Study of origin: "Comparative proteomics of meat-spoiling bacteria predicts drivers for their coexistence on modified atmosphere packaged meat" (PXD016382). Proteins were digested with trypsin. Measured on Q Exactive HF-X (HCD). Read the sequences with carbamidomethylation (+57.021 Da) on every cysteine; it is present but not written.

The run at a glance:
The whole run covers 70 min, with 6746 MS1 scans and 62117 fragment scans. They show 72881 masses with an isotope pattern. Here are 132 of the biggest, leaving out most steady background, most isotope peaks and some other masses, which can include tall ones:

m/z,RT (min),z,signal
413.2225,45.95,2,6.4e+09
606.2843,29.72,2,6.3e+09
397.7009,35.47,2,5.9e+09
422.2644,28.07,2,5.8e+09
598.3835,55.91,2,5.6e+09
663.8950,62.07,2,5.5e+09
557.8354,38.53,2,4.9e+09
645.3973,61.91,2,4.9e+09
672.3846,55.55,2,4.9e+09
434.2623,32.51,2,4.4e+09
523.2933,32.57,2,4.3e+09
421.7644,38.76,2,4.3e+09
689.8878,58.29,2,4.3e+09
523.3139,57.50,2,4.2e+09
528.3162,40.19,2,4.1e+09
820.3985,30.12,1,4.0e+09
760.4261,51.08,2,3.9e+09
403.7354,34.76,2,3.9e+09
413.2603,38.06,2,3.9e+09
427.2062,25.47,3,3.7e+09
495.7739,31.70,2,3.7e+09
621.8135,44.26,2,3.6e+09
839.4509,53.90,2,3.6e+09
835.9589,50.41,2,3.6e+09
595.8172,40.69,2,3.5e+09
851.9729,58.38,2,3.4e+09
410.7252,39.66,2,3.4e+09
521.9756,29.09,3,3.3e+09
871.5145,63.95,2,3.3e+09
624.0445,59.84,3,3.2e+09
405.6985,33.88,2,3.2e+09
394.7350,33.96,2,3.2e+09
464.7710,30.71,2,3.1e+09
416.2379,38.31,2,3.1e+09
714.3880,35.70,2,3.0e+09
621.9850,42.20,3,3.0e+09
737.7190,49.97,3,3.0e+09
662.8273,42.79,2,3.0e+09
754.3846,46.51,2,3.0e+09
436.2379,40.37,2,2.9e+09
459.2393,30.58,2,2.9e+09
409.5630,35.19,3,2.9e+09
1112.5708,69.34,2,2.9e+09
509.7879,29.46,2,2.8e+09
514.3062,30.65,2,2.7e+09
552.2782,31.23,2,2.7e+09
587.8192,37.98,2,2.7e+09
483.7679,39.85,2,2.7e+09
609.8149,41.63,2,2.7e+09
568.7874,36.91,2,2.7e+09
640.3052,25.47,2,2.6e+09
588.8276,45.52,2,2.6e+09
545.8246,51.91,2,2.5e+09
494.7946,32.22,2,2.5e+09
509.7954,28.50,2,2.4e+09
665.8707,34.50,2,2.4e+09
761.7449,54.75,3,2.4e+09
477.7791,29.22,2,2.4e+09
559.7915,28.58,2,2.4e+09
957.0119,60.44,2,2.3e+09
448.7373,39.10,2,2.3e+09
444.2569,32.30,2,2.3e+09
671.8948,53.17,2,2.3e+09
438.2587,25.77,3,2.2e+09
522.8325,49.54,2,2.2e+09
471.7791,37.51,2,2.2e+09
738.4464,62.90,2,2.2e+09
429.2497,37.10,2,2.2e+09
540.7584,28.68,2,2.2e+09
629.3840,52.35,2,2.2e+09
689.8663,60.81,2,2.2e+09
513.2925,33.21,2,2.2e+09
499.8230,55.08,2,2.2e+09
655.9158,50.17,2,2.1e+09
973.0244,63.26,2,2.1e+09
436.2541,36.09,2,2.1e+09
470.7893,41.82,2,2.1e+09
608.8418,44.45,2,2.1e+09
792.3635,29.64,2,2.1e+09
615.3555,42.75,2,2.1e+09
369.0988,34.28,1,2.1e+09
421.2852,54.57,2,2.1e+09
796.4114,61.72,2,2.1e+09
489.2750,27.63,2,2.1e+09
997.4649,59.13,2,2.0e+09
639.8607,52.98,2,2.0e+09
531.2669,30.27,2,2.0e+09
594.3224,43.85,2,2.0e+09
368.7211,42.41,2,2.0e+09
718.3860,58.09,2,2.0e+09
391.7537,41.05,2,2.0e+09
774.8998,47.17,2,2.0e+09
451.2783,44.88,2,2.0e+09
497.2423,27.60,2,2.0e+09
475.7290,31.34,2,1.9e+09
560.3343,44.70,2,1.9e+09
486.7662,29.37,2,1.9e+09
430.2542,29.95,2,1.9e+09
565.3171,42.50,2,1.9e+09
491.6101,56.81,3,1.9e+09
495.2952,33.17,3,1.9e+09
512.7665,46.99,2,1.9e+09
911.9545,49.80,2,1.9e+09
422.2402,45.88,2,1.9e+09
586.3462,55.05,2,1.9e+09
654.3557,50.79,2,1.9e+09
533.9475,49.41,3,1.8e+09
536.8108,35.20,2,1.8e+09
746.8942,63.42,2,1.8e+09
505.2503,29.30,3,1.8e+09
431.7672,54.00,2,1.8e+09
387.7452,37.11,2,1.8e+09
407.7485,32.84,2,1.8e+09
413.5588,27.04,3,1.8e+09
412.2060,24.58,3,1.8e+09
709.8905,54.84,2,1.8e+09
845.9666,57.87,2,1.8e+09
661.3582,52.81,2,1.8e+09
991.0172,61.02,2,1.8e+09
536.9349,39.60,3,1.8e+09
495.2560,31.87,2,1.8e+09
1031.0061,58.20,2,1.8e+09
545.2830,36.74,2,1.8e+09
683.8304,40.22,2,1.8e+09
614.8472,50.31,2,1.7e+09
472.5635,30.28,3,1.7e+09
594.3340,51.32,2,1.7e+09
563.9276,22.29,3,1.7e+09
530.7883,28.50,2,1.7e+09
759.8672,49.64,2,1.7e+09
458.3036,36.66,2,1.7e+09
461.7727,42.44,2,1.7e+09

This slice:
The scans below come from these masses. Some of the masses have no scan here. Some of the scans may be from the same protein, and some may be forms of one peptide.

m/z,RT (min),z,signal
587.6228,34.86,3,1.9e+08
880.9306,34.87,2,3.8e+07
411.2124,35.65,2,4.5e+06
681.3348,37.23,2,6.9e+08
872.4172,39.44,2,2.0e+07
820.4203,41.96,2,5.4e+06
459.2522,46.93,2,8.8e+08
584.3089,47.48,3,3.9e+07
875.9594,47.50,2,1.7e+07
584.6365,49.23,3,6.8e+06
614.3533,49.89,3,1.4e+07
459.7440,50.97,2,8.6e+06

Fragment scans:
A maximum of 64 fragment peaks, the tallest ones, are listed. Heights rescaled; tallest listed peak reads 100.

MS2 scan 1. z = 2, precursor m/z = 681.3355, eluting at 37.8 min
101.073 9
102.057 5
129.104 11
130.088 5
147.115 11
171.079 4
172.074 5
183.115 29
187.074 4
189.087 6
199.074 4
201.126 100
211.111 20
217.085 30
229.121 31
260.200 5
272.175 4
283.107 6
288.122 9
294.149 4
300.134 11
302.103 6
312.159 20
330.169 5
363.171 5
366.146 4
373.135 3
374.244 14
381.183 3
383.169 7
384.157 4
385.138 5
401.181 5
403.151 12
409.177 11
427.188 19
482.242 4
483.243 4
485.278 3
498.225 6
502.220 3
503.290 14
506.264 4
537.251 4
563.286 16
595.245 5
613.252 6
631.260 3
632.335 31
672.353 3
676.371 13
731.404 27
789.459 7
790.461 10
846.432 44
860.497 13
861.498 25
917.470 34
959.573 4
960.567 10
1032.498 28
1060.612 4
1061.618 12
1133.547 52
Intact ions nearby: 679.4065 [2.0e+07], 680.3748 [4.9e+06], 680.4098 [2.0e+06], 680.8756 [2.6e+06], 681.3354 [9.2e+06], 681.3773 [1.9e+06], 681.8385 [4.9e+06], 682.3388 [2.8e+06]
Top hit: EVTDADVEENIK [99%]
Fragment ions: 201.13 [a2], 1133.55 [y10], 846.43 [y7], 917.47 [y8], 632.34 [y5], 229.12 [b2], 217.09 [int. TD], 1032.50 [y9], 731.40 [y6], 312.16 [b3-H2O], 211.11 [b2-H2O], 427.19 [b4-H2O], 503.29 [y4], 374.24 [y3], 403.15 [int. TDAD], 147.12 [y1], 129.10 [y1-H2O], 288.12 [int. TDA], 302.10 [int. DAD], 498.23 [b5-H2O], 613.25 [b6-H2O], 102.06 [a1], 130.09 [y1-NH3], 260.20 [y2], 330.17 [b3], 199.07 [int. TD-H2O], 187.07 [int. DA], 485.28 [y4-H2O], 631.26 [b6]
Probable co-eluting peptide: NGQTVAIIGGTGSGK, charge 2, m/z 680.37; its peaks: 172.07 [b2], 300.13 [b3], 401.18 [b4], 506.26 [y6], 563.29 [y7], 676.37 [y8], 789.46 [y9], 860.50 [y10], 1060.61 [y12]

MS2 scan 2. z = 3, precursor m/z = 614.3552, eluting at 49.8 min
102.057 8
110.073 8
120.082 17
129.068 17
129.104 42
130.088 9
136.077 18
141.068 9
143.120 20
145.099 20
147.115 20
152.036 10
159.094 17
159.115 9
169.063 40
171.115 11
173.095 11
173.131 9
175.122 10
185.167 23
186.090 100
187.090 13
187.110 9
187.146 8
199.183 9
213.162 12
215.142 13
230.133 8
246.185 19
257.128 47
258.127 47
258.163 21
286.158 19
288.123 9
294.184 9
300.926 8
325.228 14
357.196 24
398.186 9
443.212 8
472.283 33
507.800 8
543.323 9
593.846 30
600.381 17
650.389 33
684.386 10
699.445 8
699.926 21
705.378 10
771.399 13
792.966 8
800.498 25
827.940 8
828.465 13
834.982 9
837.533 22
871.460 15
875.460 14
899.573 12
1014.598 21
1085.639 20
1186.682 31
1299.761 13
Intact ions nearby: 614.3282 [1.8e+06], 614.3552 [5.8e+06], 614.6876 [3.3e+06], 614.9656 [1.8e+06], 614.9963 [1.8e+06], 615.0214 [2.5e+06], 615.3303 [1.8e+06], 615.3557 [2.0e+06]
Top hit: GQAWVITADVTVKPEVK [99%]
Fragment ions: 186.09 [b2], 257.13 [b3], 258.13 [int. AW], 129.10 [y1-H2O], 169.06 [b2-NH3], 472.28 [y4], 650.39 [y12^2+], 1186.68 [y11], 593.85 [y11^2+], 800.50 [y7], 357.20 [int. AWV], 185.17 [int. VI-CO], 258.16 [int. WV-CO], 699.93 [y13^2+], 1014.60 [y9], 145.10 [int. TA-CO], 147.12 [y1], 1085.64 [y10], 246.19 [y2], 286.16 [int. WV], 600.38 [y5], 159.09 [imm(W)], 325.23 [int. VKP], 215.14 [int. IT], 1299.76 [y12], 899.57 [y8], 213.16 [int. VI], 173.10 [int. TA], 288.12 [int. TAD], 543.32 [y10^2+], 130.09 [y1-NH3], 792.97 [y14^2+], 443.21 [b4], 102.06 [imm(E)], 230.13 [int. AW-CO], 187.15 [int. IT-CO], 507.80 [y9^2+], 699.45 [y6]

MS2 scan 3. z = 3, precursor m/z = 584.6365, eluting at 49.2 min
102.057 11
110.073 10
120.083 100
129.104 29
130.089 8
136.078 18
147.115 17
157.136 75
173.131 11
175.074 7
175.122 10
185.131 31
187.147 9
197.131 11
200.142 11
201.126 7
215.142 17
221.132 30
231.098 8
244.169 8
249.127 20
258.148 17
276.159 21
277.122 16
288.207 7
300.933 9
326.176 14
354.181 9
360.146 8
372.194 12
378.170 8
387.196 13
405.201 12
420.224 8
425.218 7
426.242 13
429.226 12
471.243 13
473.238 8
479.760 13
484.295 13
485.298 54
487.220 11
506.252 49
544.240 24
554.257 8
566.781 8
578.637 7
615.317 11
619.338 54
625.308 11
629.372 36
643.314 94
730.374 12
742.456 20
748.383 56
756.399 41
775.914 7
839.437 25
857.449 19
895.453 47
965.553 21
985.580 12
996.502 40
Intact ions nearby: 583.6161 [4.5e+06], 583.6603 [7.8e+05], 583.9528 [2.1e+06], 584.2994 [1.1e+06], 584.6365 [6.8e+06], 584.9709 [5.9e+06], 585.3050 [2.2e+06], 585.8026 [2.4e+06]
Top hit: KGAN[Deamidated]DGVLTFEITEEK [98%]
Fragment ions: 120.08 [imm(F)], 643.31 [b7], 748.38 [y6], 619.34 [y5], 506.25 [y4], 895.45 [y7], 756.40 [b8], 996.50 [y8], 221.13 [int. TF-CO], 129.10 [y1-H2O], 839.44 [b9-H2O], 544.24 [b6], 276.16 [y2], 249.13 [int. TF], 857.45 [b9], 258.15 [y2-H2O], 147.12 [y1], 215.14 [int. LT], 277.12 [int. FE], 387.20 [y3-H2O], 730.37 [y6-H2O], 429.23 [b9^2+], 372.19 [b4], 405.20 [y3], 197.13 [int. LT-H2O], 102.06 [imm(E)], 625.31 [b7-H2O], 615.32 [b12-NH3^2+], 487.22 [b5], 354.18 [b4-H2O], 187.15 [int. LT-CO], 378.17 [int. TFE], 130.09 [y1-NH3], 360.15 [int. TEE], 420.22 [b9-H2O^2+], 231.10 [int. TE], 578.64 [parent-H2O^3+]

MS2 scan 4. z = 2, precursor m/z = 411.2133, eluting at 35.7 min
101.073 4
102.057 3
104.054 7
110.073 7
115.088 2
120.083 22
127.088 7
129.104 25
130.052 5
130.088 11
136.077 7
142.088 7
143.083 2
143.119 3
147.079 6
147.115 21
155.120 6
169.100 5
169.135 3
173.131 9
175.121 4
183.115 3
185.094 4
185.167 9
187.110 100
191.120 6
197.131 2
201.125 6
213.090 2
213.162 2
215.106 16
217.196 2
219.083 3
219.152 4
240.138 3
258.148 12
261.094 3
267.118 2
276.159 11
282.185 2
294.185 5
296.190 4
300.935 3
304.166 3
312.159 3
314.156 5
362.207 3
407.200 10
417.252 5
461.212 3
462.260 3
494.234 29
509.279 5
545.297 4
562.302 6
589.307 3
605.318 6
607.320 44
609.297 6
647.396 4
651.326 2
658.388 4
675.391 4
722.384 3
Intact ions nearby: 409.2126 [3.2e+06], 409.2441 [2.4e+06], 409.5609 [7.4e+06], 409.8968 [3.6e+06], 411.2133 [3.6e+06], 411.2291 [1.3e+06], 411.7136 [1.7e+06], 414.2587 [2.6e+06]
Top hit: DVLSMEK [55%]; else DVISMEK [25%]; else another sequence or form [20%]
I/L variants: identical fragment masses.
Fragment ions for the first candidate: 187.11 [a2], 607.32 [y5], 494.23 [y4], 129.10 [y1-H2O], 147.12 [y1], 215.11 [b2], 258.15 [y2-H2O], 276.16 [y2], 130.09 [y1-NH3], 407.20 [y3], 185.17 [int. VL-CO], 173.13 [int. LS-CO], 104.05 [imm(M)], 201.13 [int. LS], 261.09 [int. ME], 102.06 [imm(E)], 219.08 [int. SM], 589.31 [y5-H2O], 461.21 [int. LSME], 183.12 [int. LS-H2O], 304.17 [y5^2+], 213.16 [int. VL]

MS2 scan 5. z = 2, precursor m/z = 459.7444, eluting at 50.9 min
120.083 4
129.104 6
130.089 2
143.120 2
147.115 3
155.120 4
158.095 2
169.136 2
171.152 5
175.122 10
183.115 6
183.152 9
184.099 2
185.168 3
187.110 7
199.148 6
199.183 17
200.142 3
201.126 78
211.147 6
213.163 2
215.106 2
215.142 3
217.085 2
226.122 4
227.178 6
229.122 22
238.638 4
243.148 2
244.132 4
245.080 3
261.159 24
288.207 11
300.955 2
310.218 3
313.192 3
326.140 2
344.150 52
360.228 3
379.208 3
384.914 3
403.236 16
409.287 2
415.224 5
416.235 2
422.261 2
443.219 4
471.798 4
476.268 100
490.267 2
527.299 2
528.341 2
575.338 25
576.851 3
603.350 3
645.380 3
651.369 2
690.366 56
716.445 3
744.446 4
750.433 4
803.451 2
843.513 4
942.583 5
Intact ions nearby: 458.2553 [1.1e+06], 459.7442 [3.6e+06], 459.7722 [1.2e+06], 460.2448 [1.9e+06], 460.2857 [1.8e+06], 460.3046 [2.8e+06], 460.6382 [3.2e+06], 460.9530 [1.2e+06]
Top hit: N[Deamidated]LDVPGFR [99%]
Fragment ions: 476.27 [y4], 201.13 [a2], 690.37 [y6], 344.15 [b3], 575.34 [y5], 229.12 [b2], 175.12 [y1], 187.11 [int. DV-CO], 415.22 [a4], 238.64 [y4^2+], 120.08 [imm(F)], 443.22 [b4], 215.11 [int. DV], 326.14 [b3-H2O], 158.10 [y1-NH3], 803.45 [y7]

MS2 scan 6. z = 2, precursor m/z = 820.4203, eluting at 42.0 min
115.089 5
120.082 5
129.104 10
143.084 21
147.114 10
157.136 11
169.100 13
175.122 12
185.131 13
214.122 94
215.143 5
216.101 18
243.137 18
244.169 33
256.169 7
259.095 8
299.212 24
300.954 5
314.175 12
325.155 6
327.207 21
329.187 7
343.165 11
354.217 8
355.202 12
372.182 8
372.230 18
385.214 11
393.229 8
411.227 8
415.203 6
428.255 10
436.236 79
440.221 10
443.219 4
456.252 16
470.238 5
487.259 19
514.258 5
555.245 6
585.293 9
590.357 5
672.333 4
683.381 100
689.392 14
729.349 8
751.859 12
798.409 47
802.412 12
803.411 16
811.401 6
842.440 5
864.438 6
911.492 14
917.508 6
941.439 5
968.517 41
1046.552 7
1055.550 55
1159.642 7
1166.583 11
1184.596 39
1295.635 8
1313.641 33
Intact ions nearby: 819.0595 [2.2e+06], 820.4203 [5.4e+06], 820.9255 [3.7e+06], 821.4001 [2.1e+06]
Top hit: AAALEESGIDPVDQPK [99%]
Fragment ions: 683.38 [y6], 214.12 [b3], 1055.55 [y10], 798.41 [y7], 968.52 [y9], 1184.60 [y11], 1313.64 [y12], 244.17 [y2], 299.21 [a4], 143.08 [b2], 327.21 [b4], 487.26 [y4], 372.23 [y3], 243.14 [int. LE], 456.25 [b5], 911.49 [y8], 185.13 [int. AL], 355.20 [y3-NH3], 314.18 [int. ALE], 343.17 [int. VDQ], 1166.58 [y11-H2O], 157.14 [int. AL-CO], 385.21 [int. AALE], 129.10 [y1-H2O], 440.22 [int. PVDQ], 147.11 [y1], 428.26 [a5], 585.29 [b6], 1295.64 [y12-H2O], 372.18 [int. LEE], 729.35 [b8], 354.22 [y3-H2O], 259.10 [int. EE], 256.17 [int. AAL], 115.09 [a2], 842.44 [b9], 215.14 [int. LE-CO], 443.22 [int. ALEE], 672.33 [b7]

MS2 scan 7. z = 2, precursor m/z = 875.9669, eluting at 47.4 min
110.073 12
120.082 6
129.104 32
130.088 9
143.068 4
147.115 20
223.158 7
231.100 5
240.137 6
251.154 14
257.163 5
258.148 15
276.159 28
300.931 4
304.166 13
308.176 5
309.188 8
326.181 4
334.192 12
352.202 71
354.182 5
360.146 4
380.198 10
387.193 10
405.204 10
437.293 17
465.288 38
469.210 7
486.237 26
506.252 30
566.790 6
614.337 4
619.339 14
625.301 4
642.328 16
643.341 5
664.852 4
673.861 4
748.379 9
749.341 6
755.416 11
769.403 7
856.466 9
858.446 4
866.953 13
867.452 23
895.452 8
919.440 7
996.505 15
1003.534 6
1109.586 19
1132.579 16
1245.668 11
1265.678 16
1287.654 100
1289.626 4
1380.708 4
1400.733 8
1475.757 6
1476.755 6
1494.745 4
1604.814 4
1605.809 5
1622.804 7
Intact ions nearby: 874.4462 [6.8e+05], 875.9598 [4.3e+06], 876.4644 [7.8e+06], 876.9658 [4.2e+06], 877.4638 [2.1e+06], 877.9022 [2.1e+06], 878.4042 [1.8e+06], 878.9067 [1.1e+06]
Relative to scan 3, this peptide measures about 0.97 Da lighter. The peaks in common include scan 3's y1, y2, y3, y4, y5, y6, y7 and y8. Shifted by that mass: that scan's b8 to 755.42, b9 to 856.47.
Top hit: KGANDGVLTFEITEEK [90%]
Fragment ions: 129.10 [y1-H2O], 506.25 [y4], 276.16 [y2], 486.24 [b5], 867.45 [parent-NH3^2+], 147.12 [y1], 1109.59 [y9], 642.33 [b7], 1132.58 [b11], 1265.68 [y11], 258.15 [y2-H2O], 996.51 [y8], 619.34 [y5], 866.95 [parent-H2O^2+], 1245.67 [b12], 755.42 [b8], 387.19 [y3-H2O], 405.20 [y3], 130.09 [y1-NH3], 748.38 [y6], 856.47 [b9], 895.45 [y7], 1622.80 [y15], 469.21 [b5-NH3], 1003.53 [b10], 1476.76 [b14 13C], 120.08 [imm(F)], 1475.76 [b14], 566.79 [b11^2+], 240.14 [b3-NH3], 1605.81 [b15 13C], 354.18 [b4-NH3], 231.10 [int. TE], 257.16 [b3], 1604.81 [b15], 1380.71 [y12], 614.34 [a7], 664.85 [b13-H2O^2+], 360.15 [int. TEE], 1494.75 [y13], 625.30 [b7-NH3], 673.86 [b13^2+]
Probable co-eluting peptide: LTHLPTGIAVAMQDER, charge 2, m/z 876.47; its peaks: 304.17 [y2], 352.20 [b3], 465.29 [b4], 919.44 [y8], 1287.65 [y12], 1400.73 [y13]

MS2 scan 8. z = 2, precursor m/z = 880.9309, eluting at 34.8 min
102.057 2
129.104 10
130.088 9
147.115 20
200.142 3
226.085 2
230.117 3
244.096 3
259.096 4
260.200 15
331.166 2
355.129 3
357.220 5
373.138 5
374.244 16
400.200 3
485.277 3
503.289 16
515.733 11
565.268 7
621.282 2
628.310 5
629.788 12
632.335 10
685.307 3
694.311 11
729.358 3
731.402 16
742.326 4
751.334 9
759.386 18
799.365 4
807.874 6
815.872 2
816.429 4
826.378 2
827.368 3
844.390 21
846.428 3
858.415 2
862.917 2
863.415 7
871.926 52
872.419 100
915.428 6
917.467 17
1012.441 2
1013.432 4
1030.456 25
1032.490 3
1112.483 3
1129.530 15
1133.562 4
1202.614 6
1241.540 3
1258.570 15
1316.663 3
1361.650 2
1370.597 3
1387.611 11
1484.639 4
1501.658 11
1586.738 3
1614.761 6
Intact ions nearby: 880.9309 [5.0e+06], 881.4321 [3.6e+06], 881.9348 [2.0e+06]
Against scan 1, the neutral mass is about 399.19 Da heavier. Recurring here: that scan's y2, y3, y4, y5, y6, y7, y8 and y9. Shifted by that mass: that scan's b2 to 628.31 (b5 here), b3 to 729.36 (b6 here), b6 to 1030.46 (b9 here).
Top hit: QDREVTDADVEENIK [99%]
Fragment ions: 872.42 [parent-NH3^2+], 871.93 [parent-H2O^2+], 1030.46 [b9], 844.39 [b7], 147.12 [y1], 759.39 [y13^2+], 917.47 [y8], 731.40 [y6], 374.24 [y3], 503.29 [y4], 1129.53 [b10], 1258.57 [b11], 260.20 [y2], 629.79 [b11^2+], 1501.66 [b13], 694.31 [b12^2+], 1387.61 [b12], 515.73 [b9^2+], 129.10 [y1-H2O], 632.34 [y5], 130.09 [y1-NH3], 751.33 [b13^2+], 565.27 [b10^2+], 807.87 [b14^2+], 915.43 [b8], 373.14 [int. EEN], 628.31 [b5], 357.22 [y3-NH3], 799.37 [b14-NH3^2+], 1484.64 [b13-NH3], 742.33 [b13-H2O^2+], 1013.43 [b9-NH3], 259.10 [int. EE], 1032.49 [y9], 729.36 [b6], 485.28 [y4-H2O], 685.31 [b12-H2O^2+], 355.13 [int. EEN-H2O], 400.20 [b3], 244.10 [b2], 827.37 [b7-NH3], 1370.60 [b12-NH3], 1241.54 [b11-NH3], 846.43 [y7], 621.28 [b11-NH3^2+], 826.38 [b7-H2O], 1012.44 [b9-H2O], 102.06 [imm(E)], 1361.65 [y12], 226.09 [b2-H2O]

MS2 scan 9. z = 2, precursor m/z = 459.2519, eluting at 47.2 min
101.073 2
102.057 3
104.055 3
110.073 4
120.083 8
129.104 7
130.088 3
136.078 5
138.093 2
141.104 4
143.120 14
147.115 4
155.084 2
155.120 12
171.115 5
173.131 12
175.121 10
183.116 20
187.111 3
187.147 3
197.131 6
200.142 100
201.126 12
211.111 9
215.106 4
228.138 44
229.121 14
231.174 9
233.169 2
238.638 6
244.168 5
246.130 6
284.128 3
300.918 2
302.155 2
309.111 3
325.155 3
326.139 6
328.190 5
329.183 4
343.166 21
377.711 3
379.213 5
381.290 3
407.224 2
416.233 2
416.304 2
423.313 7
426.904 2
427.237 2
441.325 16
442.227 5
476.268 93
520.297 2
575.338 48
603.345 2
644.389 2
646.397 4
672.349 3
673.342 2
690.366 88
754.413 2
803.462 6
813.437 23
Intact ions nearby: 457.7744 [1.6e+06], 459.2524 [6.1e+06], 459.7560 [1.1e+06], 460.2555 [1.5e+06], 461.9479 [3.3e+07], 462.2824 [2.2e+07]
Relative to scan 5, this peptide measures about 0.99 Da lighter. Shared peaks include that scan's y1, y4, y4^2+, y5 and y6. Moved by the same mass: scan 5's b2 to 228.14, b3 to 343.17.
Top hit: NLDVPGFR [99%]
Fragment ions: 200.14 [a2], 476.27 [y4], 690.37 [y6], 575.34 [y5], 228.14 [b2], 343.17 [b3], 229.12 [int. LD], 201.13 [int. LD-CO], 175.12 [y1], 211.11 [b2-NH3], 120.08 [imm(F)], 238.64 [y4^2+], 197.13 [int. VP], 326.14 [b3-NH3], 379.21 [y3], 328.19 [int. LDV], 215.11 [int. DV], 672.35 [y6-H2O], 325.16 [b3-H2O], 187.11 [int. DV-CO], 673.34 [y6-NH3], 302.16 [int. PGF], 155.08 [int. PG]

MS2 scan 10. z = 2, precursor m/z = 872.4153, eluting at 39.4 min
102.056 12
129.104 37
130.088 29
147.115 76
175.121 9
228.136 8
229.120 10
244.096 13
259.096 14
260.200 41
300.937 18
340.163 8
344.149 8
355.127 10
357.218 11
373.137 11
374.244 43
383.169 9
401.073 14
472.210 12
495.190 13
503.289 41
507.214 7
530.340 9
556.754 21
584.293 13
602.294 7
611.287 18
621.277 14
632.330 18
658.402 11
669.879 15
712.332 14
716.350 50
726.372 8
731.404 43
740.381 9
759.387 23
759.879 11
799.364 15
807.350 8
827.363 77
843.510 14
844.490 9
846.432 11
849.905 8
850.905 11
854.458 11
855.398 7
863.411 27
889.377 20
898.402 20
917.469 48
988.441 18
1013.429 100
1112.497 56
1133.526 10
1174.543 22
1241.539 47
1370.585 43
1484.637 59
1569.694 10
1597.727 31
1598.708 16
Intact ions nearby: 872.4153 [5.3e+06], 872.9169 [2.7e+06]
Compared with scan 8, this peptide measures about 17.03 Da lighter. Shared peaks include scan 8's y2, y3, y4, y5, y6, y7, y8 and y13^2+. Moved by the same mass: scan 8's b3 to 383.17, b5 to 611.29, b6 to 712.33, b7 to 827.36, b8 to 898.40.
Top hit: [Gln->pyro-Glu]-QDREVTDADVEENIK [99%]
Fragment ions: 1013.43 [b9], 827.36 [b7], 147.12 [y1], 1484.64 [b13], 1112.50 [b10], 917.47 [y8], 1241.54 [b11], 1370.59 [b12], 731.40 [y6], 374.24 [y3], 503.29 [y4], 260.20 [y2], 129.10 [y1-H2O], 1597.73 [b14], 130.09 [y1-NH3], 863.41 [parent-H2O^2+], 759.39 [y13^2+], 556.75 [b10^2+], 898.40 [b8], 632.33 [y5], 611.29 [b5], 799.36 [b14^2+], 259.10 [int. EE], 712.33 [b6], 621.28 [b11^2+], 244.10 [int. EN], 495.19 [b4-NH3], 472.21 [int. VEEN], 102.06 [imm(E)], 846.43 [y7], 373.14 [int. EEN], 357.22 [y3-NH3], 355.13 [int. EEN-H2O], 229.12 [int. EV], 383.17 [b3], 344.15 [int. DVE], 228.14 [int. NI], 507.21 [b9^2+]

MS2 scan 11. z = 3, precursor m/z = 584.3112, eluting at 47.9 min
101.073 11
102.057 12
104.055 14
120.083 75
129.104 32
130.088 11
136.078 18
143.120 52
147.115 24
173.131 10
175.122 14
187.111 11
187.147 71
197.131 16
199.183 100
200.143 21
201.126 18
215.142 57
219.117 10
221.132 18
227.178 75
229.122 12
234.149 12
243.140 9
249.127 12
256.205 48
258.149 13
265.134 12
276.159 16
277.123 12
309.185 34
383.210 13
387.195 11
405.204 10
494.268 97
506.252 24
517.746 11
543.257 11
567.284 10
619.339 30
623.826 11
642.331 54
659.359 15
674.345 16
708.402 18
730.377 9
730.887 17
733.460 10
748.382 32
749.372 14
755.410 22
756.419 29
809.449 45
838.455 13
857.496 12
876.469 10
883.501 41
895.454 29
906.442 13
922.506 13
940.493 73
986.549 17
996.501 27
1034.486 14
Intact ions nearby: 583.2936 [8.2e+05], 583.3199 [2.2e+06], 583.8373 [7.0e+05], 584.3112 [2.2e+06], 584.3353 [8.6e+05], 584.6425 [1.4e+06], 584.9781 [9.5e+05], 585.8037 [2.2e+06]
Same neutral mass as scan 7, in a different charge state and at about the same time. The peaks in common include scan 7's y1, y2, y3, y4, y5, y6, y7 and y8.
Top hit: KGANDGVLTFEITEEK [99%]
Fragment ions: 120.08 [imm(F)], 642.33 [b7], 748.38 [y6], 129.10 [y1-H2O], 619.34 [y5], 895.45 [y7], 996.50 [y8], 506.25 [y4], 147.12 [y1], 755.41 [b8], 276.16 [y2], 838.46 [b9-H2O], 258.15 [y2-H2O], 102.06 [imm(E)], 387.20 [y3-H2O], 130.09 [y1-NH3], 543.26 [b6], 405.20 [y3], 730.38 [y6-H2O]
Probable co-eluting peptide: ILMTTIPYSK, charge 2, m/z 583.84; its peaks: 227.18 [b2], 234.15 [y2], 494.27 [y4], 708.40 [y6], 809.45 [y7], 940.49 [y8]

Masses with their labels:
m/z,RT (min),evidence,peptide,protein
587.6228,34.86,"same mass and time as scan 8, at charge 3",QDREVTDADVEENIK,tig
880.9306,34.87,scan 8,QDREVTDADVEENIK,tig
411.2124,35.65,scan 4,DVLSMEK (I or L uncertain),tig
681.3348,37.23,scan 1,EVTDADVEENIK,tig
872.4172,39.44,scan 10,[Gln->pyro-Glu]-QDREVTDADVEENIK,tig
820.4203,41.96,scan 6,AAALEESGIDPVDQPK,tig
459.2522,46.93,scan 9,NLDVPGFR,tig
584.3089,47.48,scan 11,KGANDGVLTFEITEEK,tig
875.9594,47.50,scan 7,KGANDGVLTFEITEEK,tig
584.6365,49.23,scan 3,KGAN[Deamidated]DGVLTFEITEEK,tig
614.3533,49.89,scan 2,GQAWVITADVTVKPEVK,tig
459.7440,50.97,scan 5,N[Deamidated]LDVPGFR,tig

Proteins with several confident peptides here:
- Scans 1, 2, 3, 4, 5, 6, 7, 8, 9, 10 and 11: 7 peptides of Trigger factor (tig, A0A4R9CHU2). These scans cover residues 8-23, 38-45, 77-92, 94-117 and 129-143 of its 426 residues.